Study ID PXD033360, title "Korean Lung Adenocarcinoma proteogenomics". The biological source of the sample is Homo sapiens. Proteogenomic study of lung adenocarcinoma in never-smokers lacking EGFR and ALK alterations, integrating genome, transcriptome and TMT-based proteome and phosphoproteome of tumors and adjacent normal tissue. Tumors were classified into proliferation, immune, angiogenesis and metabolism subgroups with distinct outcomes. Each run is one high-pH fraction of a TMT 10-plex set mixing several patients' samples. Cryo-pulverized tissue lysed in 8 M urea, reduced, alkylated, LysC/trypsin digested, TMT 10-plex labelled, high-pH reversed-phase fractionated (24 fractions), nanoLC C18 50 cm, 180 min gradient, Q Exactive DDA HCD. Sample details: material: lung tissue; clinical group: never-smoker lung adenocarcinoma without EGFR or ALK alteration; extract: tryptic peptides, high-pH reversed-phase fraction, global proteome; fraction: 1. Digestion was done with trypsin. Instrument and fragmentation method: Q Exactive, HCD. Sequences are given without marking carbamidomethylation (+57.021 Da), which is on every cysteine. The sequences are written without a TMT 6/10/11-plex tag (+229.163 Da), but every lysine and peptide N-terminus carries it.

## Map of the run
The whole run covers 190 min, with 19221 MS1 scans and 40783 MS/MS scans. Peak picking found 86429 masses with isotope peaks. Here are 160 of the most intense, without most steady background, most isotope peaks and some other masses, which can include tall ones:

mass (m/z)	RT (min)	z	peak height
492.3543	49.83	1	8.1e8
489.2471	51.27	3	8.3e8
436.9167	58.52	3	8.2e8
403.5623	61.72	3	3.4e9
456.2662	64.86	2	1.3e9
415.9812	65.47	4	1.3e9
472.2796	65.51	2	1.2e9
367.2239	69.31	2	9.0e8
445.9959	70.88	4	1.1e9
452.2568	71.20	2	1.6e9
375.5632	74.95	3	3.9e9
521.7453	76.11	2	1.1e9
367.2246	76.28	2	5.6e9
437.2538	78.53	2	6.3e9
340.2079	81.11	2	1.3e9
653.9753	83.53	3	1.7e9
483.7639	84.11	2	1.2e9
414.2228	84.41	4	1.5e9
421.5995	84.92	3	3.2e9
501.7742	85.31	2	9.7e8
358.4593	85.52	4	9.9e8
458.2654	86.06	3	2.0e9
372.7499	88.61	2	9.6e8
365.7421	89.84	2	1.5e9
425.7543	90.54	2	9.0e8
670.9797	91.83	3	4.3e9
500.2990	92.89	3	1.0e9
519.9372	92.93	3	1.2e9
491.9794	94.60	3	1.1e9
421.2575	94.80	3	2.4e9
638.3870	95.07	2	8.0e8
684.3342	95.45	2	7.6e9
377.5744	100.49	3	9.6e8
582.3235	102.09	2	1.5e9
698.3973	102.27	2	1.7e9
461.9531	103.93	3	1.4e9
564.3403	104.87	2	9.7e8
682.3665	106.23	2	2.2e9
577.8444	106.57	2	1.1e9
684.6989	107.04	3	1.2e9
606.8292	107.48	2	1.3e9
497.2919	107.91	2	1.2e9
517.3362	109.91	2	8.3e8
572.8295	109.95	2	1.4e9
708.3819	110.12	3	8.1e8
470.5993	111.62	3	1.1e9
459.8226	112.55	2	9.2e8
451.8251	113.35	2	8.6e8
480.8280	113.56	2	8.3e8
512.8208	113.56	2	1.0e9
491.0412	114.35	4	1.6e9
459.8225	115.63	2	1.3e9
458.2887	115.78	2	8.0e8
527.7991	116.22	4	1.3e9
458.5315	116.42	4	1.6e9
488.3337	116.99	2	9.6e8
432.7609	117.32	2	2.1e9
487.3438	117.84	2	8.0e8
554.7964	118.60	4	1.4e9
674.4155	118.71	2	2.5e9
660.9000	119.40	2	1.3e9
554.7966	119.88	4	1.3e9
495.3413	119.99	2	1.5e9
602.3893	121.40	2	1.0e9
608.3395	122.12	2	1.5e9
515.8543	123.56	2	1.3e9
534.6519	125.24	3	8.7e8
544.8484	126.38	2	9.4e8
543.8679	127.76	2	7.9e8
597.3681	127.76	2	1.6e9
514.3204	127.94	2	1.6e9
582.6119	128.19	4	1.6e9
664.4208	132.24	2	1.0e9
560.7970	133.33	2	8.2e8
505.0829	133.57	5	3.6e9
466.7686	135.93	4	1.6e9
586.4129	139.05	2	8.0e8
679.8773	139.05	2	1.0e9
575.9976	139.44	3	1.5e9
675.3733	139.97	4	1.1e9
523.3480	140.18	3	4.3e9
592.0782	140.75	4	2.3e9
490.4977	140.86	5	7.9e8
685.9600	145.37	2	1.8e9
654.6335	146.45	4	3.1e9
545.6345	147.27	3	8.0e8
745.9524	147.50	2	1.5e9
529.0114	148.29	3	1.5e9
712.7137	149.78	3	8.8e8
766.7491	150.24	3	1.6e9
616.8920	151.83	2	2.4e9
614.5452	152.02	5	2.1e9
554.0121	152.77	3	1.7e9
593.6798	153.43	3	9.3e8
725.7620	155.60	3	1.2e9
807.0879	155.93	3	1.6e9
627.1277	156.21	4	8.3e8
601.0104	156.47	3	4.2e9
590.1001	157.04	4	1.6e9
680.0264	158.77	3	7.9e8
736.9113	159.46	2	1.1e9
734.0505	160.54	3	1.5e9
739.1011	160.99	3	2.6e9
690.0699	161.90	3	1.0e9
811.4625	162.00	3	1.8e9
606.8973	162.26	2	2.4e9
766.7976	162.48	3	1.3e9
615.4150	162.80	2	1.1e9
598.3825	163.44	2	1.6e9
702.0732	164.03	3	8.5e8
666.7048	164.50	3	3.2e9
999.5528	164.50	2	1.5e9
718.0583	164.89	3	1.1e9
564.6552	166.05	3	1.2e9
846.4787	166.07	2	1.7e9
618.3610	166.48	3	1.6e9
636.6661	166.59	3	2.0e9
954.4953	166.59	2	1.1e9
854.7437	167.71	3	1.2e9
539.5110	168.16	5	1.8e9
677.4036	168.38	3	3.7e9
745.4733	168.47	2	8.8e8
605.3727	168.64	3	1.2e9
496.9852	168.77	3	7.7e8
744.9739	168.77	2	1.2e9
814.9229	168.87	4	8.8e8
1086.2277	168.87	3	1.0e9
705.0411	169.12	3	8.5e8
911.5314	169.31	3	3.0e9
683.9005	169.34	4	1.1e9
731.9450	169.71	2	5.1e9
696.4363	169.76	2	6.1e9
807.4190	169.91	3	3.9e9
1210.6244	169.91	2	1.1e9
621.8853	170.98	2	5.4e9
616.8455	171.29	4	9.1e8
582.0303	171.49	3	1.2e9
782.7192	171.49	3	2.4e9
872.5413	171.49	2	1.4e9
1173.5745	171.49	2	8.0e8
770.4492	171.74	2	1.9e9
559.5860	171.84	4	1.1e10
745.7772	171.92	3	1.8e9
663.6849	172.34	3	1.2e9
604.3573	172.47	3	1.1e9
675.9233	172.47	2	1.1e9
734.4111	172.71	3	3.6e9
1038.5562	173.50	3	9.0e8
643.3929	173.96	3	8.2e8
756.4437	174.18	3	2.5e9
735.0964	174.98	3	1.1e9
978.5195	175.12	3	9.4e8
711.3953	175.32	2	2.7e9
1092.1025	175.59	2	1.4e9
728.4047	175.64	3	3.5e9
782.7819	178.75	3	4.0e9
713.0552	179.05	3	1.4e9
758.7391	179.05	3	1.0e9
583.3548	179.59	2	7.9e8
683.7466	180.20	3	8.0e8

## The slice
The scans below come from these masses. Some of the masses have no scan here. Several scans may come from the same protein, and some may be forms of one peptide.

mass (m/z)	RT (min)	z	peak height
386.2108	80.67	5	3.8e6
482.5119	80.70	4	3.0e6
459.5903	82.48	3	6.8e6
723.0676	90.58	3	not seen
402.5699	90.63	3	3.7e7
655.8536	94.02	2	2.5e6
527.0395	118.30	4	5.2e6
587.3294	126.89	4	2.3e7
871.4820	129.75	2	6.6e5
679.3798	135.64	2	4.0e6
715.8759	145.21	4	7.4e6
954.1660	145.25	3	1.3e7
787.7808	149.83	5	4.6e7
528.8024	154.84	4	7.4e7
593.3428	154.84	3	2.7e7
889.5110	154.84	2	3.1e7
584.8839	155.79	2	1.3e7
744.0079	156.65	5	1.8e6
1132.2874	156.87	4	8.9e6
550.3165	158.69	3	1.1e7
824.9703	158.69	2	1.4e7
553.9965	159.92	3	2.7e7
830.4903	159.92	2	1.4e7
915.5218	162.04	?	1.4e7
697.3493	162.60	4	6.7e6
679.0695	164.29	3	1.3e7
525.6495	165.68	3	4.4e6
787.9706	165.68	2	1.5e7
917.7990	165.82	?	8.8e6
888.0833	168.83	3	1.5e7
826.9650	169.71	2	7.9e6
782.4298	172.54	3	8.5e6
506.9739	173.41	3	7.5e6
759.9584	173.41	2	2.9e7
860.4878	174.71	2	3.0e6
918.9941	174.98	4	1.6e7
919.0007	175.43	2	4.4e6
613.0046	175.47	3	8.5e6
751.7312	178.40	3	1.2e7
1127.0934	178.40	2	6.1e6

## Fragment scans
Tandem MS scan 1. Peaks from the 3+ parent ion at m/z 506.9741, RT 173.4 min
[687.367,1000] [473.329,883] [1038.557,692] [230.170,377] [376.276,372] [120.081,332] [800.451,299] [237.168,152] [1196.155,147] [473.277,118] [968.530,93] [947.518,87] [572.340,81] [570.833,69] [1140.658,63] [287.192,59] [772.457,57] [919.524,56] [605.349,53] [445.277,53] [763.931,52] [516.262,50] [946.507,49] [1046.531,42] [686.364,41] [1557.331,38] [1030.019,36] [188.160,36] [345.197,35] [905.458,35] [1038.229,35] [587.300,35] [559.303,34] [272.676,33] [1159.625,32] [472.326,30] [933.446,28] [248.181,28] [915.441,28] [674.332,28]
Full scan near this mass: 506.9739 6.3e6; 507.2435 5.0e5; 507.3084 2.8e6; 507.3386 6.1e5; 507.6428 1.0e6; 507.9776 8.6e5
What each peak is:
y1+ +K	376.276
y2+ +P	473.329
y2++	237.168
b1+ +G	287.192
b3+ +WV	572.340
b4+ +D	687.367
b5+ +L	800.451
b6+ +F	947.518
a2+	445.277
a5+	772.457
a6+	919.524
imm F	120.081
tag ion	230.170
Interpretation: GWVDLFVPK, near certain, 99%
Protein: Thyroxine-binding globulin (SERPINA7, P05543)

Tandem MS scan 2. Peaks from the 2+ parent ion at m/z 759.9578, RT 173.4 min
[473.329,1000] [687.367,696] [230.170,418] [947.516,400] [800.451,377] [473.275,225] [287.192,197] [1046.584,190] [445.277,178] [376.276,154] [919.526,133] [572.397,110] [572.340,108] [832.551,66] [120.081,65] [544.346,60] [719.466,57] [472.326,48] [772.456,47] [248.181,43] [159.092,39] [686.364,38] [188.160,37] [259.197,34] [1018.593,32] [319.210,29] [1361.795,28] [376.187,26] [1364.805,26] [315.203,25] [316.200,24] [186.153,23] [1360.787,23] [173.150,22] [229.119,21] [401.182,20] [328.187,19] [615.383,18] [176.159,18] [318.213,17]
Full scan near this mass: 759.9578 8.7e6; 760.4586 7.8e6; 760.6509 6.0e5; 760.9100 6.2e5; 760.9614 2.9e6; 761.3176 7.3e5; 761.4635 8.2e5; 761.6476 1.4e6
The same neutral mass as scan 1, at another charge and at about the same time. The peaks in common include scan 1's b1+, b3+, b4+, b5+, b6+, y1+ and y2+.
What each peak is:
y1+ +K	376.276
y2+ +P	473.329
y3+ +V	572.397
y4+ +F	719.466
y5+ +L	832.551
b1+ +G	287.192
b2+ +W	473.275
b3+ +V	572.340
b4+ +D	687.367
b5+ +L	800.451
b6+ +F	947.516
b7+ +V	1046.584
a1+	259.197
a2+	445.277
a3+	544.346
a5+	772.456
a6+	919.526
a7+	1018.593
internal DL	229.119
internal VDL	328.187
internal DLF	376.187
internal WVD	401.182
imm F	120.081
imm W	159.092
tag ion	230.170
Interpretation: GWVDLFVPK, near certain, 99%
Protein: Thyroxine-binding globulin (SERPINA7, P05543)

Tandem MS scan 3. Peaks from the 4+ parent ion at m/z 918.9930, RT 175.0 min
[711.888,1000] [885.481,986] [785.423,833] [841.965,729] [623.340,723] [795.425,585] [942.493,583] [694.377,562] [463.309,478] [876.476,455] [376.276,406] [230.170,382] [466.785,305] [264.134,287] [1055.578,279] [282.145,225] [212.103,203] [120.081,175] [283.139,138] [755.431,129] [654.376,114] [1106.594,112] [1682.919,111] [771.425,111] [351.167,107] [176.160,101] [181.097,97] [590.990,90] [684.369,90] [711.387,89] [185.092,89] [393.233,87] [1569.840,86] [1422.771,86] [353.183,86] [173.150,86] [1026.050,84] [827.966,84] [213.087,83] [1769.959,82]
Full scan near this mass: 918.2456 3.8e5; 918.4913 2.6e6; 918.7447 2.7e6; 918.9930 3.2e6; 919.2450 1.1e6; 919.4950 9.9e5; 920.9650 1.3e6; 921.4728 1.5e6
What each peak is:
y1+ +K	376.276
y2+ +S	463.309
y3+ +C	623.340
y4+ +A	694.377
y5+ +T	795.425
y6+ +F	942.493
y7+ +L	1055.578
b8-CH4SO+	1422.771
b9-CH4SO+	1569.840
b10-CH4SO+	1682.919
b11-CH4SO+	1769.959
imm F	120.081
tag ion	230.170
Interpretation: M(+15.99)KFDVFEDFISPTTAAQTLLFTACSK with an M+1 precursor, likely, 75%; alternatively MKFDVFEDFISP(+15.99)TTAAQTLLFTACSK with an M+1 precursor, long shot, 10%
Protein: Importin-7 (IPO7, O95373)

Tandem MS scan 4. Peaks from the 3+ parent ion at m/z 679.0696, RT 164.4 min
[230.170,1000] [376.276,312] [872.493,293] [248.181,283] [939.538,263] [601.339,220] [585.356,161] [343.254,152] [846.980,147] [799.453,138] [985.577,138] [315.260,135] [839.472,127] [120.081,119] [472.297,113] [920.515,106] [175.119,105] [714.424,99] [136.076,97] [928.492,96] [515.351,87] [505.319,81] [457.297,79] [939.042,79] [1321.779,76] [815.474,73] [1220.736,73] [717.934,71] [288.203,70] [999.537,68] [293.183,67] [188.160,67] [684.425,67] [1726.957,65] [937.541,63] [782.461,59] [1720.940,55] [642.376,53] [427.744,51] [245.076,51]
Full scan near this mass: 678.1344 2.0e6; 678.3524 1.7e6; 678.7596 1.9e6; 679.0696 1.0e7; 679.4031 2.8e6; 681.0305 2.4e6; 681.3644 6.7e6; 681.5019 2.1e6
What each peak is:
y1+ +K	376.276
y5+	937.541
y8+ +GLL	1220.736
y9+ +T	1321.779
y10++ +L	717.934
y11++ +E	782.461
y12++ +E	846.980
b1+ +I	343.254
b2+ +E	472.297
b3+ +E	601.339
b4+ +L	714.424
b5+ +T	815.474
b6+ +G	872.493
b7+ +L	985.577
y2-NH3+	515.351
y5-NH3+	920.515
a1+	315.260
imm Y	136.076
tag ion	230.170
Interpretation: IEELTGLLNQYRK, near certain, 99%
Protein: Liprin-beta-2 (PPFIBP2, Q8ND30)

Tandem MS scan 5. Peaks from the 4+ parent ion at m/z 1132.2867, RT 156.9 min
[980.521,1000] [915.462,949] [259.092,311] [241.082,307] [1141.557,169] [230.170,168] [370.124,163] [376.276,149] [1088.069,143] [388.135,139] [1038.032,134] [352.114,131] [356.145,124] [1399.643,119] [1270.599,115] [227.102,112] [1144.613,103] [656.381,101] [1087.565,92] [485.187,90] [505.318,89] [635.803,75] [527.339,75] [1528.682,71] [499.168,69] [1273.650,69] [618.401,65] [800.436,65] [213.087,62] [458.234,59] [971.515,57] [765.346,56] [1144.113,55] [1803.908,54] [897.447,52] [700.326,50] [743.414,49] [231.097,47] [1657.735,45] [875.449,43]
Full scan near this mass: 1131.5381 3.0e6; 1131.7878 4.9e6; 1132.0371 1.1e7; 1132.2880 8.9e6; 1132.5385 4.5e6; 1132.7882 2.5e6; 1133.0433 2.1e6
What each peak is:
y1+ +K	376.276
y2+ +E	505.318
y3+ +L	618.401
y12++	875.449
y14++ +PL	980.521
y15++ +D	1038.032
y16++ +V	1087.565
y17++ +L	1144.113
y14-H2O++	971.515
b3-CH4SO+	527.339
b4-CH4SO+	656.381
b5-CH4SO+	743.414
b6-CH4SO+	800.436
b7-CH4SO+	915.462
b9-CH4SO+	1141.557
b10-CH4SO+	1270.599
b11-CH4SO+	1399.643
b12-CH4SO+	1528.682
b13-CH4SO+	1657.735
internal PEE	356.145
internal EEE-H2O	370.124
internal EEE	388.135
internal PEEE	485.187
tag ion	230.170
y16++ iso1	1088.069
y17++ iso1	1144.613
Interpretation: M(+15.99)LTESGDPEEEEEEEEELVDPLTTVREQCEQLEK with an M+2 precursor, toss-up, 55%; alternatively none of these, toss-up, 45%
Protein: Cytochrome b-c1 complex subunit 6, mitochondrial (UQCRH, P07919) (or a close relative), if the peptide is right

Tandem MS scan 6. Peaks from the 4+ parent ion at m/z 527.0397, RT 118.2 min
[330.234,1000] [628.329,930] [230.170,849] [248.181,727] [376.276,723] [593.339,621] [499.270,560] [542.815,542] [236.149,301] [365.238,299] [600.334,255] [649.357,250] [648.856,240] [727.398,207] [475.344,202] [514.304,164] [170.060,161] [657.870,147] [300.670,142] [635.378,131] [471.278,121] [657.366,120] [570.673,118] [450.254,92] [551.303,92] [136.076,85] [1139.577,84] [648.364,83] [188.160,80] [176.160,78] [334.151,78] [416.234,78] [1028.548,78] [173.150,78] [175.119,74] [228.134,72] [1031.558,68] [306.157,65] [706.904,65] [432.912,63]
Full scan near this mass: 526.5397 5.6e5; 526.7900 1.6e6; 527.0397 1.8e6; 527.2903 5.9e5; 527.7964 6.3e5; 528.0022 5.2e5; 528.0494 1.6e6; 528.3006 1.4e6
What each peak is: none
Interpretation: unknown

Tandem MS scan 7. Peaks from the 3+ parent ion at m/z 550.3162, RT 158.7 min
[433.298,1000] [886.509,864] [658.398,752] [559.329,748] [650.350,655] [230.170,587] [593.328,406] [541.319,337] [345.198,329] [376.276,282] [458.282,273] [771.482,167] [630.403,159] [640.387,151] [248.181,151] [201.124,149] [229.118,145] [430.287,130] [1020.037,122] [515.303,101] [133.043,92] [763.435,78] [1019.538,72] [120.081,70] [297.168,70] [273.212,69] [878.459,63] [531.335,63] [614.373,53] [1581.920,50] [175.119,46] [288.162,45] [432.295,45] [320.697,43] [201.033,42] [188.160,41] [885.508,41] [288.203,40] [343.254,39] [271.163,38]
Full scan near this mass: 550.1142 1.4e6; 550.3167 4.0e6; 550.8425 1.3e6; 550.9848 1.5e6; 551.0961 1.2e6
What each peak is:
y1+ +K	376.276
y2+ +G	433.298
y3+ +C	593.328
y3++	297.168
y4+ +G	650.350
y5+ +L	763.435
y6+ +D	878.459
b1+ +D	345.198
b2+ +I	458.282
b3+ +T	559.329
b4+ +V	658.398
b5+ +L	771.482
b6+ +D	886.509
b3-H2O+	541.319
b4-H2O+	640.387
a2+	430.287
a3+	531.335
a4+	630.403
internal TV	201.124
internal LD	229.118
imm C(cam)	133.043
tag ion	230.170
Interpretation: DITVLDLGCGK, near certain, 99%
Protein: mRNA cap guanine-N(7) methyltransferase (RNMT, O43148)

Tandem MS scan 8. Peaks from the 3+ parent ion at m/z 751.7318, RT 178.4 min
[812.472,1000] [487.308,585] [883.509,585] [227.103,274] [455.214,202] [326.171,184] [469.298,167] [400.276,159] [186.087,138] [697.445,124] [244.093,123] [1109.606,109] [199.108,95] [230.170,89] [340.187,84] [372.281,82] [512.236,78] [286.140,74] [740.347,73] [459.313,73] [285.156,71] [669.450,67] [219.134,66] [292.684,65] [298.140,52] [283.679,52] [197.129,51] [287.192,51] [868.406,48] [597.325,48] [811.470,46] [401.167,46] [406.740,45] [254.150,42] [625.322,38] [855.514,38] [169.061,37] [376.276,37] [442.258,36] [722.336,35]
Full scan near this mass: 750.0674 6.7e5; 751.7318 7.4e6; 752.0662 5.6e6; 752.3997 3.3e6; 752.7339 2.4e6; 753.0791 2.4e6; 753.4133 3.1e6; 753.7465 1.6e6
What each peak is:
y2+ +IS	219.134
b1+ +G	287.192
b2+ +L	400.276
b3+ +S	487.308
b5+ +PL	697.445
b6+ +D	812.472
b7+ +A	883.509
b9+ +PE	1109.606
b3-H2O+	469.298
a2+	372.281
a3+	459.313
a5+	669.450
a7+	855.514
internal GQ	186.087
internal PE-CO	199.108
internal PE	227.103
internal DQ	244.093
internal QVG	285.156
internal LDG	286.140
internal APE	298.140
internal PLD	326.171
internal PEL	340.187
internal DGLD	401.167
internal PELD	455.214
internal PELDG	512.236
internal PELDGL	625.322
tag ion	230.170
Interpretation: GLSPLDAPELDGLDQVGQIS, very likely, 90%
Protein: Liprin-beta-2 (PPFIBP2, Q8ND30)

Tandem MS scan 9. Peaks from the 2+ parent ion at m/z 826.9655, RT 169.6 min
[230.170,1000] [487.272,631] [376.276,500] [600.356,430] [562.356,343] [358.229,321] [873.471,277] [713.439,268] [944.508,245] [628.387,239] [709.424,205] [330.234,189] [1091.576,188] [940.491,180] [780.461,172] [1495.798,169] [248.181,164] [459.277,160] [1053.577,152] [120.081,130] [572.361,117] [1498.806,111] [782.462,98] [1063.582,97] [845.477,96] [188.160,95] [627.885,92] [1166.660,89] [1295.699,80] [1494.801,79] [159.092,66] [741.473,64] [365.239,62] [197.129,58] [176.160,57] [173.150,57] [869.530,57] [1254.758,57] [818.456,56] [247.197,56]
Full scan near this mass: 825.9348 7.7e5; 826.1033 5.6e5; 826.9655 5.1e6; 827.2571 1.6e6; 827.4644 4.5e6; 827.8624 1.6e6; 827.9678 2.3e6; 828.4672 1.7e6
What each peak is:
y1+ +K	376.276
y2+ +W	562.356
y3+ +F	709.424
y4+ +A	780.461
y5+ +C	940.491
y6+ +L	1053.577
y7+ +L	1166.660
y8+ +E	1295.699
b1+ +Q	358.229
b2+ +E	487.272
b3+ +L	600.356
b4+ +L	713.439
b5+ +C	873.471
b6+ +A	944.508
b7+ +F	1091.576
a1+	330.234
a2+	459.277
a3+	572.361
a5+	845.477
a7+	1063.582
p-NH3++	818.456
imm F	120.081
imm W	159.092
tag ion	230.170
Interpretation: QELLCAFWK, near certain, 99%
Protein: Adhesion G protein-coupled receptor E5 (ADGRE5, P48960)

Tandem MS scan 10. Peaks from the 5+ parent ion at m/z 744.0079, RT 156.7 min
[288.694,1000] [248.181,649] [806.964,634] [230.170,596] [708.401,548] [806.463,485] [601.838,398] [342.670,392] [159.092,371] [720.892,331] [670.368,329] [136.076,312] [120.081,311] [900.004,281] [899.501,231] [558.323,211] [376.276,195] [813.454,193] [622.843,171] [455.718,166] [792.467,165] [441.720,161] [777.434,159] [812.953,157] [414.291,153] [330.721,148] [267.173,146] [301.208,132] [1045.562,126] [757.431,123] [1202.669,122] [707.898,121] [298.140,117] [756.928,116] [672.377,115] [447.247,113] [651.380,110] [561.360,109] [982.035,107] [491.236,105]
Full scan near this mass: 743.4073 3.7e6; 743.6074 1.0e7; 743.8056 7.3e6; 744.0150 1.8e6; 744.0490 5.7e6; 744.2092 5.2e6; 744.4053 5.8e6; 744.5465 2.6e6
What each peak is:
y1+ +K	376.276
y3++ +QR	330.721
y8+	1202.669
y8++	601.838
y9++ +H	670.368
y9+++	447.247
y10++ +T	720.892
y11++ +L	777.434
y12++ +A	812.953
b1+ +A	301.208
b2+ +I	414.291
b3+ +F	561.360
b9++	651.380
b10++ +N	708.401
b11++ +P	756.928
b12++ +V	806.463
b13++ +W	899.501
imm F	120.081
imm Y	136.076
imm W	159.092
tag ion	230.170
b11++ iso1	757.431
b12++ iso1	806.964
y12++ iso1	813.454
b13++ iso1	900.004
Interpretation: AIFQTIQNRNPVWYQALTHGLNEEQRK with an M+3 precursor, very likely, 90%; alternatively AIFQTIQNRNPVWYQ(+0.98)ALTHGLNEEQRK with an M+2 precursor, long shot, 10%
Protein: Importin-7 (IPO7, O95373)

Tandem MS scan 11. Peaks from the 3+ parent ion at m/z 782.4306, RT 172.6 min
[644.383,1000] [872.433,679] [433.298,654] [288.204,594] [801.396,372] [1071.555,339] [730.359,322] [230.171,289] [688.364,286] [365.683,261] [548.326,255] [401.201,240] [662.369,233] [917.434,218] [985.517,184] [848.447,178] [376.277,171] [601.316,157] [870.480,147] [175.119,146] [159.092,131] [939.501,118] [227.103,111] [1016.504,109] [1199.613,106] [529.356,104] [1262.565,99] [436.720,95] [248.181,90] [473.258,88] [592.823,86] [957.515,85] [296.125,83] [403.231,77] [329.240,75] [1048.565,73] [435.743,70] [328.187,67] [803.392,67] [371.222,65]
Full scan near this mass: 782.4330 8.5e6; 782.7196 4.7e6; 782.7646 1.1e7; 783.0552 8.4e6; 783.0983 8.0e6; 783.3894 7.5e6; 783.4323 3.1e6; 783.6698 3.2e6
What each peak is:
y1+ +K	376.277
y2+ +G	433.298
y3+ +N(+0.98)	548.326
y4+ +N	662.369
y5+ +W	848.447
y7+ +SI	1048.565
b1+ +V	329.240
b3+ +SI	529.356
b4+ +D	644.383
b6+ +PE	870.480
b7+ +S	957.515
b8+ +N	1071.555
b7-H2O+	939.501
internal PE	227.103
imm W	159.092
tag ion	230.171
Interpretation: VSIDPESNIISIWNN(+0.98)GK, near certain, 99%
Protein: DNA topoisomerase 2-beta (TOP2B, Q02880)

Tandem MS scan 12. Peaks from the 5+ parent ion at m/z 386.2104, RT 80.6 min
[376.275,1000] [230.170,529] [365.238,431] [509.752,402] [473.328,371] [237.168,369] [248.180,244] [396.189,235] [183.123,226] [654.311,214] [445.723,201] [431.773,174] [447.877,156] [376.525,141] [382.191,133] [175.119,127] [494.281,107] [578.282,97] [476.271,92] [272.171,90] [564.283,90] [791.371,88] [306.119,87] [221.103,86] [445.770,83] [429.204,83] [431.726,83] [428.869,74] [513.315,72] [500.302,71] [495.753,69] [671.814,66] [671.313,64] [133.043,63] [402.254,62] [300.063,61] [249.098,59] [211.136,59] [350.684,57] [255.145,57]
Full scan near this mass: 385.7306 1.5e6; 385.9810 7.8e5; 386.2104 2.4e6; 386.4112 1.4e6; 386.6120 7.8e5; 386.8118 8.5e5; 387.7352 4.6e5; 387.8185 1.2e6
What each peak is:
y1+ +K	376.275
y2+ +P	473.328
y2++	237.168
b2+ +YT	494.281
b3+ +C	654.311
b4+ +H	791.371
b4++	396.189
b5++ +V	445.723
b6++ +Q	509.752
b7++ +H	578.282
b8+++ +E	428.869
b9++ +G	671.313
b9+++	447.877
b2-H2O+	476.271
a1+	365.238
imm C(cam)	133.043
tag ion	230.170
b8+++ iso1	429.204
b9++ iso1	671.814
Interpretation: YTCHVQHEGLPK, near certain, 99%
Protein: HLA class I histocompatibility antigen, A alpha chain (HLA-A, P04439) (or a close relative)

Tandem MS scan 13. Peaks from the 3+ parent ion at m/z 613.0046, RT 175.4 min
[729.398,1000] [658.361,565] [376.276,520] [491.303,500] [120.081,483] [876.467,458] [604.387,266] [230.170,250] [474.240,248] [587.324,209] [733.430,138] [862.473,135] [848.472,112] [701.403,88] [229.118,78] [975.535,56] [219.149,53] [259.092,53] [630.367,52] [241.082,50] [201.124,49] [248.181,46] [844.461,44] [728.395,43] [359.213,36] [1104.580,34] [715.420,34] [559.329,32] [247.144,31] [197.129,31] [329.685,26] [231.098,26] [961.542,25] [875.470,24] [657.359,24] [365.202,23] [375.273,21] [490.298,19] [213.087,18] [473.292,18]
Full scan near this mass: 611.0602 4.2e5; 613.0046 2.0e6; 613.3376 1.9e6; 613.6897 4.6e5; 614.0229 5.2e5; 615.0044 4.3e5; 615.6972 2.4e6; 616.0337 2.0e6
What each peak is:
y1+ +K	376.276
y2+ +D	491.303
y3+ +L	604.387
y4+ +E	733.430
y5+ +E	862.473
y6+ +V	961.542
b1+ +E	359.213
b2+ +D	474.240
b3+ +L	587.324
b4+ +A	658.361
b5+ +A	729.398
b6+ +F	876.467
b7+ +V	975.535
b8+ +E	1104.580
y2-H2O+	473.292
y4-H2O+	715.420
y5-H2O+	844.461
a3+	559.329
a4+	630.367
a5+	701.403
a6+	848.472
internal DL-CO	201.124
internal FV-CO	219.149
internal DL	229.118
internal EE-CO	231.098
internal EE-H2O	241.082
internal FV	247.144
internal EE	259.092
imm F	120.081
tag ion	230.170
Interpretation: EDLAAFVEELDK, near certain, 99%
Protein: DNA topoisomerase 2-beta (TOP2B, Q02880)

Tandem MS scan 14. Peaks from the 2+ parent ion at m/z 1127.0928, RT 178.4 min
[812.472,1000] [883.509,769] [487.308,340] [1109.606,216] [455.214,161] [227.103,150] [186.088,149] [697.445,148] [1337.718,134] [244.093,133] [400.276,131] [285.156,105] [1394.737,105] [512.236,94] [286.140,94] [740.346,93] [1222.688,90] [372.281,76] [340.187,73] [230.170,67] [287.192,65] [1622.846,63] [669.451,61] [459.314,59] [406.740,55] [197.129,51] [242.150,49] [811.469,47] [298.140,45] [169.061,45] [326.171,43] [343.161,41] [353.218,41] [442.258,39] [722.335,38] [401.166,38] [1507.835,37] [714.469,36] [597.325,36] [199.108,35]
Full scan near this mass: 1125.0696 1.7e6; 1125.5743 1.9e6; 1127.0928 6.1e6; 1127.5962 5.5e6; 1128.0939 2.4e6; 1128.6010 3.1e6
Same neutral mass as scan 8, at another charge and at about the same time. The peaks in common include that scan's b1+, b2+, b3+, b5+, b6+, b7+ and b9+.
What each peak is:
b1+ +G	287.192
b2+ +L	400.276
b3+ +S	487.308
b5+ +PL	697.445
b6+ +D	812.472
b7+ +A	883.509
b9+ +PE	1109.606
b10+ +L	1222.688
b11+ +D	1337.718
b12+ +G	1394.737
b13+ +L	1507.835
b14+ +D	1622.846
a2+	372.281
a3+	459.314
a5+	669.451
internal GQ	186.088
internal PE-CO	199.108
internal PE	227.103
internal QI	242.150
internal DQ	244.093
internal QVG	285.156
internal LDG	286.140
internal APE	298.140
internal PLD	326.171
internal PEL	340.187
internal DQV	343.161
internal DGLD	401.166
internal PELD	455.214
internal PELDG	512.236
tag ion	230.170
Interpretation: GLSPLDAPELDGLDQVGQIS, near certain, 99%
Protein: Liprin-beta-2 (PPFIBP2, Q8ND30)

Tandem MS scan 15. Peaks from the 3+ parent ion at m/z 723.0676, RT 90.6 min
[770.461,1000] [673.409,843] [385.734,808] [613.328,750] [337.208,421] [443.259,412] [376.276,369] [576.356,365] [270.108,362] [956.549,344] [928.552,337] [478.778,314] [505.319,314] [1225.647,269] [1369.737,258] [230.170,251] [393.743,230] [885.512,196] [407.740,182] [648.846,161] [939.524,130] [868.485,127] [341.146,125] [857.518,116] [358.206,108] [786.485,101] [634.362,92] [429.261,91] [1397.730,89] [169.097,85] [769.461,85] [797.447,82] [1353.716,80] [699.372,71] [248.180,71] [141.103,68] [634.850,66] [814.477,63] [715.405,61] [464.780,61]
What each peak is:
y1+ +K	376.276
y2+ +E	505.319
y3+ +A	576.356
y4+ +P	673.409
y4++	337.208
y5+ +P	770.461
y5++	385.734
y12+	1353.716
b4+	715.405
b4++	358.206
b5+ +V	814.477
b5++	407.740
b6+ +A	885.512
b6++	443.259
b7+ +A	956.549
b7++	478.778
b10+ +PGD	1225.647
b10++	613.328
b11++ +A	648.846
b12+ +T	1397.730
b12++	699.372
b5-NH3+	797.447
b6-NH3+	868.485
b7-NH3+	939.524
a6+	857.518
a7+	928.552
a12+	1369.737
internal AP-CO	141.103
internal AP	169.097
internal PGD	270.108
internal APGD	341.146
tag ion	230.170
Interpretation: RQSNVAAPGDATPPAEK, near certain, 99%
Protein: Serine/threonine-protein phosphatase 1 regulatory subunit 10 (PPP1R10, Q96QC0)

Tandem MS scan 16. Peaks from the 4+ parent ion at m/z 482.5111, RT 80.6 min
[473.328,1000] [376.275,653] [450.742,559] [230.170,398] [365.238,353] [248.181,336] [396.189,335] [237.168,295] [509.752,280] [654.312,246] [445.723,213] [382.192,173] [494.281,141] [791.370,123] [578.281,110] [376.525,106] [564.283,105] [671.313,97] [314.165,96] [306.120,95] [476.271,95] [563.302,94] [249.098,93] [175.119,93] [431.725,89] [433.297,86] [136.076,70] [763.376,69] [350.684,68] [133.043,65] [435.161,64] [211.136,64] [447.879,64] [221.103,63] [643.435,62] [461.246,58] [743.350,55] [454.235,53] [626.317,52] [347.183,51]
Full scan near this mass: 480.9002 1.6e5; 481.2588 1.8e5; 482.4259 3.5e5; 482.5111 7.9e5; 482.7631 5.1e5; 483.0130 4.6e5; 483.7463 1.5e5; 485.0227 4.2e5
Same neutral mass as scan 12, at another charge and at about the same time. Recurring here: scan 12's b5++, b6++, b7++, b9++, b9+++, y1+, y2+ and y2++.
What each peak is:
y1+ +K	376.275
y2+ +P	473.328
y2++	237.168
y4+ +GL	643.435
b2+ +YT	494.281
b3+ +C	654.312
b4+ +H	791.370
b4++	396.189
b5++ +V	445.723
b6++ +Q	509.752
b7++ +H	578.281
b9++ +EG	671.313
b9+++	447.879
b2-H2O+	476.271
a1+	365.238
a3+	626.317
a4+	763.376
imm C(cam)	133.043
imm Y	136.076
tag ion	230.170
Interpretation: YTCHVQHEGLPK, near certain, 99%
Protein: HLA class I histocompatibility antigen, A alpha chain (HLA-A, P04439) (or a close relative)

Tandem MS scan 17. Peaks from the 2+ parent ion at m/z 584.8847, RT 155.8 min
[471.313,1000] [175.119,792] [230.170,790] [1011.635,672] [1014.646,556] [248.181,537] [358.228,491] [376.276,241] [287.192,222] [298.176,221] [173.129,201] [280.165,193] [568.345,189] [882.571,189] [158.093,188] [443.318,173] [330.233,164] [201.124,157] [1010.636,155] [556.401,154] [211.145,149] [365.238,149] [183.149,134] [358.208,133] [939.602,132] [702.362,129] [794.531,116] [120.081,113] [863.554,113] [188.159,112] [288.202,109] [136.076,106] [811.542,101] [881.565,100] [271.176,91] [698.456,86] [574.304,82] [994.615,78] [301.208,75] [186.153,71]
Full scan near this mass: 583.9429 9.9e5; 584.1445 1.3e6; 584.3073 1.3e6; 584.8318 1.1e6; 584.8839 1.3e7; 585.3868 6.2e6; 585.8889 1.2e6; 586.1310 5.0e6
What each peak is:
y1+ +R	175.119
y2+ +I	288.202
y6+	698.456
y7+ +L	811.542
y8+ +A	882.571
b1+ +G	287.192
b2+ +A	358.228
b3+ +L	471.313
b6+ +LPL	794.531
b7+ +S	881.565
y1-NH3+	158.093
y2-NH3+	271.176
y3-NH3+	358.208
y5-NH3+	568.345
b7-H2O+	863.554
a2+	330.233
a3+	443.318
internal LS-CO	173.129
internal LP-CO	183.149
internal LS	201.124
internal LP	211.145
internal PLS-H2O	280.165
internal PLS	298.176
tag ion	230.170
Interpretation: GALLPLSIR, near certain, 99%
Protein: Exocyst complex component 2 (EXOC2, Q96KP1)

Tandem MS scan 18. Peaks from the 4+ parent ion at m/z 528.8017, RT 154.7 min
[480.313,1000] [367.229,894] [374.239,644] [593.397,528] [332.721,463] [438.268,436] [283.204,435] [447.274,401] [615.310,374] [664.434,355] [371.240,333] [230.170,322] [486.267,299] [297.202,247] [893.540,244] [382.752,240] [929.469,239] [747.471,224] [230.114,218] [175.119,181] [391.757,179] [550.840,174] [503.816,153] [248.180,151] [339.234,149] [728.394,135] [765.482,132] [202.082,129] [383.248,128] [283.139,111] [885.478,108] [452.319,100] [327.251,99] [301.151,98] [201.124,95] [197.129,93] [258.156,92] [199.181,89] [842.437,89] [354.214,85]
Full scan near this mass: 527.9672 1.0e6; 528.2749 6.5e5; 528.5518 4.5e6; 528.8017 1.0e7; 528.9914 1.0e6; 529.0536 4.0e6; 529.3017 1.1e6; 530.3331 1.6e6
What each peak is:
y1+ +R	175.119
b1+ +H	367.229
b2+ +L	480.313
b3+ +I	593.397
b3++	297.202
b4+ +A	664.434
b4++	332.721
b5+ +T	765.482
b5++	383.248
b6+ +Q	893.540
b6++	447.274
b7++ +L	503.816
y2-CH4SO+	258.156
y3-CH4SO+	371.240
y4-CH4SO+	486.267
y5-CH4SO+	615.310
y6-CH4SO+	728.394
y7-CH4SO+	842.437
y8-CH4SO+	929.469
b5-H2O+	747.471
b5-H2O++	374.239
b6-H2O++	438.268
a1+	339.234
a2+	452.319
internal LS	201.124
internal SN	202.082
internal TQ	230.114
internal ATQ-H2O	283.139
internal ATQ	301.151
tag ion	230.170
Interpretation: HLIATQLLSNLEDIM(+15.99)R, very likely, 90%
Protein: Adhesion G protein-coupled receptor E5 (ADGRE5, P48960)

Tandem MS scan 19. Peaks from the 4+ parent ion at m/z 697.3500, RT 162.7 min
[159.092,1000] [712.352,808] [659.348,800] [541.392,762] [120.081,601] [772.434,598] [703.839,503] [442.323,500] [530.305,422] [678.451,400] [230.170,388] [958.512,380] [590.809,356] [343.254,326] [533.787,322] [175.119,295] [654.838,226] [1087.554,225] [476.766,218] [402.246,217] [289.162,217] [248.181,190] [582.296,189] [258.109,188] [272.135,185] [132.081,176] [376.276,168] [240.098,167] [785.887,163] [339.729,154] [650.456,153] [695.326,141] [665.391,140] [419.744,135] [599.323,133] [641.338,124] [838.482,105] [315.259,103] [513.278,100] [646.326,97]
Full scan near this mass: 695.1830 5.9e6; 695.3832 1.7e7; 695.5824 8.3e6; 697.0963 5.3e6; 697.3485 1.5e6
What each peak is:
y1+ +R	175.119
y2+ +N	289.162
y3+ +L	402.246
y4+ +Q	530.305
y5+ +E	659.348
y6+ +L	772.434
y7+ +W	958.512
y8+ +E	1087.554
b1+ +I	343.254
b2+ +V	442.323
b3+ +V	541.392
b4+ +H	678.451
b4++	339.729
b5+ +C	838.482
b5++	419.744
b6++ +N	476.766
b7++ +N	533.787
b8++ +N	590.809
b9++ +Q	654.838
b10++ +D	712.352
b11++ +F	785.887
y2-NH3+	272.135
y4-NH3+	513.278
y5-H2O+	641.338
b8-NH3++	582.296
b9-NH3++	646.326
b10-NH3++	703.839
a1+	315.259
a4+	650.456
internal QE-H2O	240.098
internal QE	258.109
imm F	120.081
imm W	159.092
tag ion	230.170
Interpretation: IVVHCNNNQDFQEWLEQLNR with an M+1 precursor, near certain, 99%
Protein: Rho guanine nucleotide exchange factor 6 (ARHGEF6, Q15052)

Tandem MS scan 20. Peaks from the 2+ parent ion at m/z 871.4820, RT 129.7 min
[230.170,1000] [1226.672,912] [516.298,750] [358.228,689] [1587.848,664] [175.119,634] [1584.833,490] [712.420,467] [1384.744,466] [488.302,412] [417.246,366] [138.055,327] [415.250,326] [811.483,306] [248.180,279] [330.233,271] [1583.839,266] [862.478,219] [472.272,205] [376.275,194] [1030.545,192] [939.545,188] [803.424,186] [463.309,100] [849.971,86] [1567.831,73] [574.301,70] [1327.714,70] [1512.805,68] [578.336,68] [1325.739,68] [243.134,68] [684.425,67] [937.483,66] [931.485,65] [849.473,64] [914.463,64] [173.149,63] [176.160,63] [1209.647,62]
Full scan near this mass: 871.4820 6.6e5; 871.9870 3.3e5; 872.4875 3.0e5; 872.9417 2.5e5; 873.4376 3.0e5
What each peak is:
y1+ +R	175.119
y3+ +LE	417.246
y7+	803.424
y8+ +Q	931.485
y9+ +V	1030.545
y11+ +PV	1226.672
y12+ +T	1327.714
y13+ +G	1384.744
b1+ +Q	358.228
b2+ +G	415.250
b3+ +T	516.298
b5+ +PV	712.420
b6+ +V	811.483
b7+ +Q	939.545
y8-NH3+	914.463
y11-NH3+	1209.647
a1+	330.233
a3+	488.302
a5+	684.425
p-H2O++	862.478
internal LE	243.134
tag ion	230.170
Interpretation: QGTPVVQGSLELER, near certain, 99%
Protein: Transcription termination factor 4, mitochondrial (MTERF4, Q7Z6M4)

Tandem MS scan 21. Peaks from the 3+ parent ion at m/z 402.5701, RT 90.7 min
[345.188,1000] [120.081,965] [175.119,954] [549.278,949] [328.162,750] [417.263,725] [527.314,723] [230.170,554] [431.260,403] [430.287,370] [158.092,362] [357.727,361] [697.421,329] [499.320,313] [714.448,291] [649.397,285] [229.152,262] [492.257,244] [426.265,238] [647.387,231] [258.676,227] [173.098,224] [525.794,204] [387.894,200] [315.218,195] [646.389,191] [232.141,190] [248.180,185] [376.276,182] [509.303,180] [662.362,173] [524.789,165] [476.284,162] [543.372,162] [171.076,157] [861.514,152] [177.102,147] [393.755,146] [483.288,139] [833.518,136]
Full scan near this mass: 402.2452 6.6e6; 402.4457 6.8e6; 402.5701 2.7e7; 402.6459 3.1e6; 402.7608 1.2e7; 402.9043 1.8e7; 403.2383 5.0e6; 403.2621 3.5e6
What each peak is:
y1+ +R	175.119
y2+ +G	232.141
y3+ +P(+15.99)	345.188
y3++	173.098
y4+ +F	492.257
y5+ +G	549.278
y6+ +L	662.362
b5+	714.448
b5++	357.727
b6+ +F	861.514
b6++	431.260
y1-NH3+	158.092
y3-NH3+	328.162
b2-NH3+	426.265
b3-NH3+	527.314
b5-NH3+	697.421
a6+	833.518
internal P(+15.99)G	171.076
imm F	120.081
tag ion	230.170
Interpretation: RGTLGFP(+15.99)GR, very likely, 90%
Protein: Collagen alpha-3(IV) chain (COL4A3, Q01955)

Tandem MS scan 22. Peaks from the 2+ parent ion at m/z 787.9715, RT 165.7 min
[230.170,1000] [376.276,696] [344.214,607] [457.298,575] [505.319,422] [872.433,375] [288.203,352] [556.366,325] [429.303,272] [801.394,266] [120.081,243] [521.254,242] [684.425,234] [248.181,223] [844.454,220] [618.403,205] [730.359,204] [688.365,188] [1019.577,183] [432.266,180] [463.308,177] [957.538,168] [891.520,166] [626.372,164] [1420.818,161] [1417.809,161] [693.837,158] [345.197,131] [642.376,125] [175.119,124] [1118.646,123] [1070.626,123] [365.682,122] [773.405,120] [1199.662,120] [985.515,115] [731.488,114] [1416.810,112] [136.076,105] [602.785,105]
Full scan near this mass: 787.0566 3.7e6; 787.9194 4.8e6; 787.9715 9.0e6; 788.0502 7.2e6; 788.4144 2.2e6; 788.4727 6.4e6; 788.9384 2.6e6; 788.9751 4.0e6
What each peak is:
y1+ +K	376.276
y2+ +E	505.319
y3+ +L	618.403
y4+ +L	731.488
y5+ +C	891.520
y6+ +Q	1019.577
y7+ +V	1118.646
b1+ +N	344.214
b2+ +L	457.298
b3+ +V	556.366
b4+ +Q	684.425
b5+ +C	844.454
b6+ +L	957.538
b7+ +L	1070.626
b8+ +E	1199.662
a2+	429.303
tag ion	230.170
Interpretation: NLVQCLLEK, near certain, 99%
Protein: Transcription termination factor 4, mitochondrial (MTERF4, Q7Z6M4)

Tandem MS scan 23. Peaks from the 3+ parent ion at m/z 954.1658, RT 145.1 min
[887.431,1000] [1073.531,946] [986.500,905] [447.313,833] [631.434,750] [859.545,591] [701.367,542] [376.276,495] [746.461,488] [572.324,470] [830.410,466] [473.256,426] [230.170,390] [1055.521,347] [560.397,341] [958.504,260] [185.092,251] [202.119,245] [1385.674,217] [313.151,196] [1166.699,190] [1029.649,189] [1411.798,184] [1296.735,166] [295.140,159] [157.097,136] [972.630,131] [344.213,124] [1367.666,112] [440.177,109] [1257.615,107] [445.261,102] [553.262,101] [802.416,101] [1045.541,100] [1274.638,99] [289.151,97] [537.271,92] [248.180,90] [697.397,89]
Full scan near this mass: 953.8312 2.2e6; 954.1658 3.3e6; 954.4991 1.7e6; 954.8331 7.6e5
What each peak is:
y1+ +K	376.276
y2+ +A	447.313
y3+ +I	560.397
y4+ +A	631.434
y5+ +D	746.461
y6+ +L	859.545
y7+ +I	972.630
y8+ +G	1029.649
b1+ +N	344.213
b2+ +E	473.256
b3+ +V	572.324
b4+ +E	701.367
b5+ +E	830.410
b6+ +G	887.431
b7+ +V	986.500
b8+ +S	1073.531
b10+ +PS	1257.615
b11+ +Q	1385.674
y12-CH4SO+	1411.798
b8-H2O+	1055.521
b11-H2O+	1367.666
a2+	445.261
a5+	802.416
a7+	958.504
a8+	1045.541
internal GV	157.097
internal SP	185.092
internal PSQ-H2O	295.140
internal PSQ	313.151
tag ion	230.170
Interpretation: NEVEEGVSPSQPSM(+15.99)DGILDAIAK, very likely, 90%
Protein: Exocyst complex component 3 (EXOC3, O60645)

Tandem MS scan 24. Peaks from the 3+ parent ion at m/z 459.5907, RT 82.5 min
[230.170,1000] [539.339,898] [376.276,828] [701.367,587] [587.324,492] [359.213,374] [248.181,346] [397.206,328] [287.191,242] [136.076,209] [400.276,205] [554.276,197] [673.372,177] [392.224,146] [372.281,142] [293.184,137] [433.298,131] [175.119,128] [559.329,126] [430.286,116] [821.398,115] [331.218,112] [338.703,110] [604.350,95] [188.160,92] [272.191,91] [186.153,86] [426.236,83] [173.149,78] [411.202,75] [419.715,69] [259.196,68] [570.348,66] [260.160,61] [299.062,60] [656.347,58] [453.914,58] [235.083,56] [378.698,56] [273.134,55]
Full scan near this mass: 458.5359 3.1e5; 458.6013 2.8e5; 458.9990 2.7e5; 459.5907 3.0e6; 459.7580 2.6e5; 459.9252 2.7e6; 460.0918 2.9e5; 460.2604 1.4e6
What each peak is:
y1+ +K	376.276
y2+ +Y	539.339
y3++ +H	338.703
b1+ +E	359.213
b3+ +VE	587.324
b4+ +N	701.367
b5++ +H	419.715
b5-NH3+	821.398
b5-NH3++	411.202
a1+	331.218
a2+	430.286
a3+	559.329
a4+	673.372
p-NH3+++	453.914
imm Y	136.076
tag ion	230.170
Interpretation: EVENHYK, near certain, 99%
Protein: Histone PARylation factor 1 (HPF1, Q9NWY4)

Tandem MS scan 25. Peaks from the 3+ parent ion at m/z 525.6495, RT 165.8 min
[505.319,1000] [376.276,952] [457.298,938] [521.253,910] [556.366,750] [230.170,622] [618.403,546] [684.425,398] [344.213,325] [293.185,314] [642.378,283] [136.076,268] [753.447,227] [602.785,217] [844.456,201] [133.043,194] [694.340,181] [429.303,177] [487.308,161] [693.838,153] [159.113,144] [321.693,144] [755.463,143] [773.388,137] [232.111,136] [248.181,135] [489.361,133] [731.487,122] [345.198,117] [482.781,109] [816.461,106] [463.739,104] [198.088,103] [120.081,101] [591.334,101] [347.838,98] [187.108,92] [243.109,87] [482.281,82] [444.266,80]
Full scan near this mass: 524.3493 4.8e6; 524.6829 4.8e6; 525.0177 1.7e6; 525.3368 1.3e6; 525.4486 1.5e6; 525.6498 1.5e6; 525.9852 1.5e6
The same neutral mass as scan 22, in a different charge state and at about the same time. The peaks in common include that scan's b2+, b3+, b4+, b5+, y1+, y2+, y3+ and y4+.
What each peak is:
y1+ +K	376.276
y2+ +E	505.319
y3+ +L	618.403
y4+ +L	731.487
b1+ +N	344.213
b2+ +L	457.298
b3+ +V	556.366
b4+ +Q	684.425
b5+ +C	844.456
y2-H2O+	487.308
a2+	429.303
a5+	816.461
imm C(cam)	133.043
tag ion	230.170
Interpretation: NLVQCLLEK, near certain, 99%
Protein: Transcription termination factor 4, mitochondrial (MTERF4, Q7Z6M4)

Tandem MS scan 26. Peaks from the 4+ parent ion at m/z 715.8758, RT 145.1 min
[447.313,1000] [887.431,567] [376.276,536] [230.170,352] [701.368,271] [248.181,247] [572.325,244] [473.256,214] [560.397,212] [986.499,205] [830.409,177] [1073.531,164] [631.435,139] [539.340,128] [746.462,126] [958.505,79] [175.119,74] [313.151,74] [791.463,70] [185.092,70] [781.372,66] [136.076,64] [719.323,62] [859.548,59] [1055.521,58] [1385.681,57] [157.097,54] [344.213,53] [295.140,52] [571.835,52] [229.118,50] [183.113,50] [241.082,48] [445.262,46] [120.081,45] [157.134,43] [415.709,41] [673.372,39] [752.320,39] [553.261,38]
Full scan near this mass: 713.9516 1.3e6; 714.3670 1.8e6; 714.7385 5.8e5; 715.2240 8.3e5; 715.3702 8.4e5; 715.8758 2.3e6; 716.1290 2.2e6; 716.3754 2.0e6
The same neutral mass as scan 23, in a different charge state and at about the same time. The peaks in common include that scan's b8+, b11+, y1+, y2+, y3+, y4+, y5+ and y6+.
What each peak is:
y1+ +K	376.276
y2+ +A	447.313
y3+ +I	560.397
y4+ +A	631.435
y5+ +D	746.462
y6+ +L	859.548
b1+ +N	344.213
b2+ +E	473.256
b3+ +V	572.325
b4+ +E	701.368
b5+ +E	830.409
b6+ +G	887.431
b7+ +V	986.499
b8+ +S	1073.531
b11+ +PSQ	1385.681
b8-H2O+	1055.521
a2+	445.262
a4+	673.372
a7+	958.505
internal GV	157.097
internal SP	185.092
internal EV	229.118
internal PSQ-H2O	295.140
internal PSQ	313.151
tag ion	230.170
Interpretation: NEVEEGVSPSQPSM(+15.99)DGILDAIAK, very likely, 90%
Protein: Exocyst complex component 3 (EXOC3, O60645)

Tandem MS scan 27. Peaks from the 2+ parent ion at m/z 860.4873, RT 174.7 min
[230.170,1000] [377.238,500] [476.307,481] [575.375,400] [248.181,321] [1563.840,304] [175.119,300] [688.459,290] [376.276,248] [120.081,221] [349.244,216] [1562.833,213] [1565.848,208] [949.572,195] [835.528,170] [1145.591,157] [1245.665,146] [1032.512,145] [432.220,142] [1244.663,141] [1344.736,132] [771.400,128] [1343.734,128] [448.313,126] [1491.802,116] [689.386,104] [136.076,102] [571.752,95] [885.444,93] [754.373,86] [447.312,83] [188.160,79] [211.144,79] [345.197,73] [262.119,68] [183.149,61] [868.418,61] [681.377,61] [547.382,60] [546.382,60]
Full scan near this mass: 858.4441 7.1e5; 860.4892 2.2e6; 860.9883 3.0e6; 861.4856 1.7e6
What each peak is:
y1+ +R	175.119
y3+ +QE	432.220
y6+ +PLE	771.400
y7+ +N	885.444
y8+ +F	1032.512
y9+ +L	1145.591
y10+ +V	1244.663
y11+ +V	1343.734
b1+ +F	377.238
b2+ +V	476.307
b3+ +V	575.375
b4+ +L	688.459
b5+ +F	835.528
b6+ +N	949.572
y6-NH3+	754.373
y7-NH3+	868.418
a1+	349.244
a2+	448.313
a3+	547.382
internal PL-CO	183.149
internal PL	211.144
internal FN	262.119
imm F	120.081
tag ion	230.170
y10+ iso1	1245.665
y11+ iso1	1344.736
Interpretation: FVVLFNPLEQER, near certain, 99%
Protein: Alpha-mannosidase 2x (MAN2A2, P49641)

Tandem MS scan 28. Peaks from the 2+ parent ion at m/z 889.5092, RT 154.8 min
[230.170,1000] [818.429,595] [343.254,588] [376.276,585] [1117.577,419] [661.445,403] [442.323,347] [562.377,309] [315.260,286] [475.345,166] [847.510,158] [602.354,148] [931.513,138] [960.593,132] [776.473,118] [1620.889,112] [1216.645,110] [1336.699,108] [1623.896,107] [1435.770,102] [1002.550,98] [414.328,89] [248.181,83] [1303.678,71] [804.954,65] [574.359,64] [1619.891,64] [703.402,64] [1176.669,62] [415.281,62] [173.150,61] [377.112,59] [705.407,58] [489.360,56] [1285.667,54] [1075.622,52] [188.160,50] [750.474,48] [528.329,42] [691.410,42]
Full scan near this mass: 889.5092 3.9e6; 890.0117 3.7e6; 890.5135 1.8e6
What each peak is:
y1+ +K	376.276
y2+ +V	475.345
y3+ +S	562.377
y4+ +V	661.445
y5+ +D	776.473
y6+ +A	847.510
y7+ +I	960.593
y8+ +D	1075.622
y9+ +T	1176.669
y10+ +C	1336.699
y11+ +V	1435.770
b1+ +L	343.254
b2+ +V	442.323
b3+ +C	602.354
b4+ +T	703.402
b5+ +D	818.429
b6+ +I	931.513
b7+ +A	1002.550
b8+ +D	1117.577
b9+ +V	1216.645
b10+ +S	1303.678
b10-H2O+	1285.667
a1+	315.260
a2+	414.328
a3+	574.359
internal CTD	377.112
tag ion	230.170
Interpretation: LVCTDIADVSVK, near certain, 99%
Protein: mRNA cap guanine-N(7) methyltransferase (RNMT, O43148)

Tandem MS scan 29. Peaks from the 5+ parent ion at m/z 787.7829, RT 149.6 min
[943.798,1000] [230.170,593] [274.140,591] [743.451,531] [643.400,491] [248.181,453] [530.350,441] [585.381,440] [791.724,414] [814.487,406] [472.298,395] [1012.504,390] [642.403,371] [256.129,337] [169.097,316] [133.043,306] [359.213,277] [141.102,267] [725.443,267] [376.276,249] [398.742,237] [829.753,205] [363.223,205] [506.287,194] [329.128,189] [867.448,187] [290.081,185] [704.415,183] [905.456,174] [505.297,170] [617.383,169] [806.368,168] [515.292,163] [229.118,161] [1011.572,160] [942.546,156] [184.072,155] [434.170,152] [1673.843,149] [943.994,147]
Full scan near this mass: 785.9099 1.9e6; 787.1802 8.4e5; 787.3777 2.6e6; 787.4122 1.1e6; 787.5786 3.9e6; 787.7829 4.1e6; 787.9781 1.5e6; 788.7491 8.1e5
What each peak is:
y3+ +PAS	274.140
y4+ +C	434.170
b1+ +E	359.213
b2+ +I	472.298
b3+ +L	585.381
b4+ +G	642.403
b5+ +T	743.451
b6+ +A	814.487
b7+ +Q	942.546
b14+	1673.843
b17++ +GRH	1012.504
b20+++ +PHD	791.724
b23+++ +IID	905.456
b24+++ +D	943.798
y3-H2O+	256.129
b5-H2O+	725.443
b8-H2O+	1011.572
internal PA-CO	141.102
internal PA	169.097
internal DI	229.118
internal EC	290.081
internal CPA	329.128
imm C(cam)	133.043
tag ion	230.170
Interpretation: EILGTAQSVGCNVDGRHPHDIIDDINSGAVECPAS with an M+2 precursor, very likely, 85%; alternatively none of these, long shot, 15%
Protein: Large ribosomal subunit protein uL11 (RPL12, P30050)

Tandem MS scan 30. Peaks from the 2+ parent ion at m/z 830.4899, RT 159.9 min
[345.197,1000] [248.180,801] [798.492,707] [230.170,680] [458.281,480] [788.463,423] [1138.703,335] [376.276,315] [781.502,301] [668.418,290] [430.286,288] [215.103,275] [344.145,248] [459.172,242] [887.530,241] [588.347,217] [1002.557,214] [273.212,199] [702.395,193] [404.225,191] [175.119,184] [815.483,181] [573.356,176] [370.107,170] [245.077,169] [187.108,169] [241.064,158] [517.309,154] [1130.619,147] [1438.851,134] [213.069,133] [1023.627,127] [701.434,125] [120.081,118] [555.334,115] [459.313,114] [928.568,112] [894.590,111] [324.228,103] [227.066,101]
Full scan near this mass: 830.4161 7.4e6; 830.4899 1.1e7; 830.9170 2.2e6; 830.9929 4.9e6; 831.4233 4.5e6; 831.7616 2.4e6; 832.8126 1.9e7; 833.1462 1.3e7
What each peak is:
y1+ +K	376.276
b1+ +D	345.197
b2+ +L	458.281
b3+ +P	555.334
b4+ +L	668.418
b5+ +L	781.502
b6+ +I	894.590
b7+ +E	1023.627
y2-CH4SO+	459.313
y3-CH4SO+	573.356
y4-CH4SO+	702.395
y5-CH4SO+	815.483
y6-CH4SO+	928.568
y8-CH4SO+	1138.703
a2+	430.286
p-CH4SO++	798.492
internal LPL	324.228
tag ion	230.170
Interpretation: DLPLLIENM(+15.99)K, near certain, 99%
Protein: Anterior gradient protein 3 (AGR3, Q8TD06)

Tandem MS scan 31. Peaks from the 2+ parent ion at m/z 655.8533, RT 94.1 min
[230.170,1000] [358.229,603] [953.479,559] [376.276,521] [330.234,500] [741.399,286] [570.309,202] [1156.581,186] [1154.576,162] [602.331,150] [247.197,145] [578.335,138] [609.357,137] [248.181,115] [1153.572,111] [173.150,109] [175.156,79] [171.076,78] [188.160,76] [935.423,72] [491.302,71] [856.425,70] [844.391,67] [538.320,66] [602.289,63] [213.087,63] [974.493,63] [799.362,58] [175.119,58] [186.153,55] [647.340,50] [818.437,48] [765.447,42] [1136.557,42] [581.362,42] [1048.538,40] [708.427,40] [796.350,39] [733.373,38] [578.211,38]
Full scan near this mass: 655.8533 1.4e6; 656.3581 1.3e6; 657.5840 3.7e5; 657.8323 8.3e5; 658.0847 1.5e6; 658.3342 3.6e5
What each peak is:
y1+ +K	376.276
y2+ +D	491.302
y3+ +S	578.335
y4+ +Y	741.399
y5+ +D	856.425
y6+ +P	953.479
b1+ +Q	358.229
b3+ +PD	570.309
b4+ +Y	733.373
b6+ +SD	935.423
a1+	330.234
p-NH3++	647.340
internal PD	213.087
internal PDYSD	578.211
tag ion	230.170
Interpretation: QPDYSDK, near certain, 99%
Protein: Serine/threonine-protein phosphatase 1 regulatory subunit 10 (PPP1R10, Q96QC0)

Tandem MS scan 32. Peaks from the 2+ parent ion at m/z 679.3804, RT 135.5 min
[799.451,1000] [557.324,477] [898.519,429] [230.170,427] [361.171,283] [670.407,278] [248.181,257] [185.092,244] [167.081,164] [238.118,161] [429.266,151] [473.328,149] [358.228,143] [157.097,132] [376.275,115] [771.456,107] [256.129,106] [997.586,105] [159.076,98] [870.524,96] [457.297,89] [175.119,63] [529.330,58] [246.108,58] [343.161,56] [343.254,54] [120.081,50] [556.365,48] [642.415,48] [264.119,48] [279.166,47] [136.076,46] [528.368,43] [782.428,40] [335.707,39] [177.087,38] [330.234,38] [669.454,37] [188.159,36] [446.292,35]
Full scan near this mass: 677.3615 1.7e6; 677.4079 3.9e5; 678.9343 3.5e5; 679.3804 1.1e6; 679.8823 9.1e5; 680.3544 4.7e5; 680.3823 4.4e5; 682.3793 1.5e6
What each peak is:
y2+ +AS	177.087
y3+ +S	264.119
y4+ +P	361.171
b1+ +Q	358.228
b2+ +A	429.266
b3+ +Q	557.324
b4+ +I	670.407
b5+ +E	799.451
b6+ +V	898.519
b7+ +V	997.586
y2-H2O+	159.076
y3-H2O+	246.108
y4-H2O+	343.161
b5-NH3+	782.428
a1+	330.234
a3+	529.330
a4+	642.415
a5+	771.456
a6+	870.524
internal PS-CO	157.097
internal PS-H2O	167.081
internal PS	185.092
internal PSA-H2O	238.118
internal PSA	256.129
tag ion	230.170
Interpretation: QAQIEVVPSAS, near certain, 99%
Protein: Large ribosomal subunit protein uL11 (RPL12, P30050)

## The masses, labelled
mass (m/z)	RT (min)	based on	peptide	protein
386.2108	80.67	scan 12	YTCHVQHEGLPK	HLA-A (or a close relative)
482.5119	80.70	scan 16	YTCHVQHEGLPK	HLA-A (or a close relative)
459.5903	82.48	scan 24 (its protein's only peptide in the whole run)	EVENHYK	HPF1 (rests on one peptide)
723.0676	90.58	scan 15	RQSNVAAPGDATPPAEK	PPP1R10
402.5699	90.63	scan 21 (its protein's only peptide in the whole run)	RGTLGFP(+15.99)GR	COL4A3 (rests on one peptide)
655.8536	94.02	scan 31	QPDYSDK	PPP1R10
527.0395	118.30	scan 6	unlabelled	-
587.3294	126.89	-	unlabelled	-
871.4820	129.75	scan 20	QGTPVVQGSLELER	MTERF4
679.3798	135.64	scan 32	QAQIEVVPSAS	RPL12
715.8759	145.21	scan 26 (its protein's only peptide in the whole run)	NEVEEGVSPSQPSM(+15.99)DGILDAIAK	EXOC3 (rests on one peptide)
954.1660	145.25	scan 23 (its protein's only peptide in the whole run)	NEVEEGVSPSQPSM(+15.99)DGILDAIAK	EXOC3 (rests on one peptide)
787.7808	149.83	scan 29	EILGTAQSVGCNVDGRHPHDIIDDINSGAVECPAS with an M+2 precursor	RPL12
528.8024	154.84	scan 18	HLIATQLLSNLEDIM(+15.99)R	ADGRE5
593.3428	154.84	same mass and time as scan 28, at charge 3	LVCTDIADVSVK	RNMT
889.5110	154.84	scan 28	LVCTDIADVSVK	RNMT
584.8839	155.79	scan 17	GALLPLSIR	EXOC2
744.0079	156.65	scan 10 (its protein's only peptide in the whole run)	AIFQTIQNRNPVWYQALTHGLNEEQRK with an M+3 precursor	IPO7 (rests on one peptide)
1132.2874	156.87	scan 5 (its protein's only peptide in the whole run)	M(+15.99)LTESGDPEEEEEEEEELVDPLTTVREQCEQLEK with an M+2 precursor (uncertain)	UQCRH (or a close relative), if the peptide is right (rests on one peptide)
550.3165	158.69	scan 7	DITVLDLGCGK	RNMT
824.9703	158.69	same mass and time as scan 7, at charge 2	DITVLDLGCGK	RNMT
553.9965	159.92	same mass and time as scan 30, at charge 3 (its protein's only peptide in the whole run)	DLPLLIENM(+15.99)K	AGR3 (rests on one peptide)
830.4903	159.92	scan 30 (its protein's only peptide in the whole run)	DLPLLIENM(+15.99)K	AGR3 (rests on one peptide)
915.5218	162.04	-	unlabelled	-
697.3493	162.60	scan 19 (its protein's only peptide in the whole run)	IVVHCNNNQDFQEWLEQLNR with an M+1 precursor	ARHGEF6 (rests on one peptide)
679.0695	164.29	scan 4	IEELTGLLNQYRK	PPFIBP2
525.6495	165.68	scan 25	NLVQCLLEK	MTERF4
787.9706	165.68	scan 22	NLVQCLLEK	MTERF4
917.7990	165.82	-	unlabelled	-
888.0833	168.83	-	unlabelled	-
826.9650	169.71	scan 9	QELLCAFWK	ADGRE5
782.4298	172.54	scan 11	VSIDPESNIISIWNN(+0.98)GK	TOP2B
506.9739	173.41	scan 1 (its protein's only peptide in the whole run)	GWVDLFVPK	SERPINA7 (rests on one peptide)
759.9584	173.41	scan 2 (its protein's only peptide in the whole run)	GWVDLFVPK	SERPINA7 (rests on one peptide)
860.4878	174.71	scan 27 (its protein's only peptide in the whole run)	FVVLFNPLEQER	MAN2A2 (rests on one peptide)
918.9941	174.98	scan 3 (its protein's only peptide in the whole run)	M(+15.99)KFDVFEDFISPTTAAQTLLFTACSK with an M+1 precursor (site uncertain)	IPO7 (rests on one peptide)
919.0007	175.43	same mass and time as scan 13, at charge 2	EDLAAFVEELDK	TOP2B
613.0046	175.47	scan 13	EDLAAFVEELDK	TOP2B
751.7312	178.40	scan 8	GLSPLDAPELDGLDQVGQIS	PPFIBP2
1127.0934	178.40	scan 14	GLSPLDAPELDGLDQVGQIS	PPFIBP2

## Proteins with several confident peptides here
- Scans 3 and 10: 2 peptides of Importin-7 (IPO7, O95373). These scans cover residues 378-403 and 964-990 of its 1038 residues.
- Scans 4, 8 and 14: 2 peptides of Liprin-beta-2 (PPFIBP2, Q8ND30). These scans cover residues 300-312 and 857-876 of its 876 residues.
- Scans 7 and 28: 2 peptides of mRNA cap guanine-N(7) methyltransferase (RNMT, O43148). These scans cover residues 198-208 and 223-234 of its 476 residues.
- Scans 9 and 18: 2 peptides of Adhesion G protein-coupled receptor E5 (ADGRE5, P48960). These scans cover residues 324-339 and 491-499 of its 835 residues.
- Scans 11 and 13: 2 peptides of DNA topoisomerase 2-beta (TOP2B, Q02880). These scans cover residues 128-144 and 1187-1198 of its 1626 residues.
- Scans 15 and 31: 2 peptides of Serine/threonine-protein phosphatase 1 regulatory subunit 10 (PPP1R10, Q96QC0). These scans cover residues 245-261 and 603-609 of its 940 residues.
- Scans 20, 22 and 25: 2 peptides of Transcription termination factor 4, mitochondrial (MTERF4, Q7Z6M4). These scans cover residues 72-94 of its 381 residues.
- Scans 29 and 32: 2 peptides of Large ribosomal subunit protein uL11 (RPL12, P30050). These scans cover residues 68-78 and 131-165 of its 165 residues.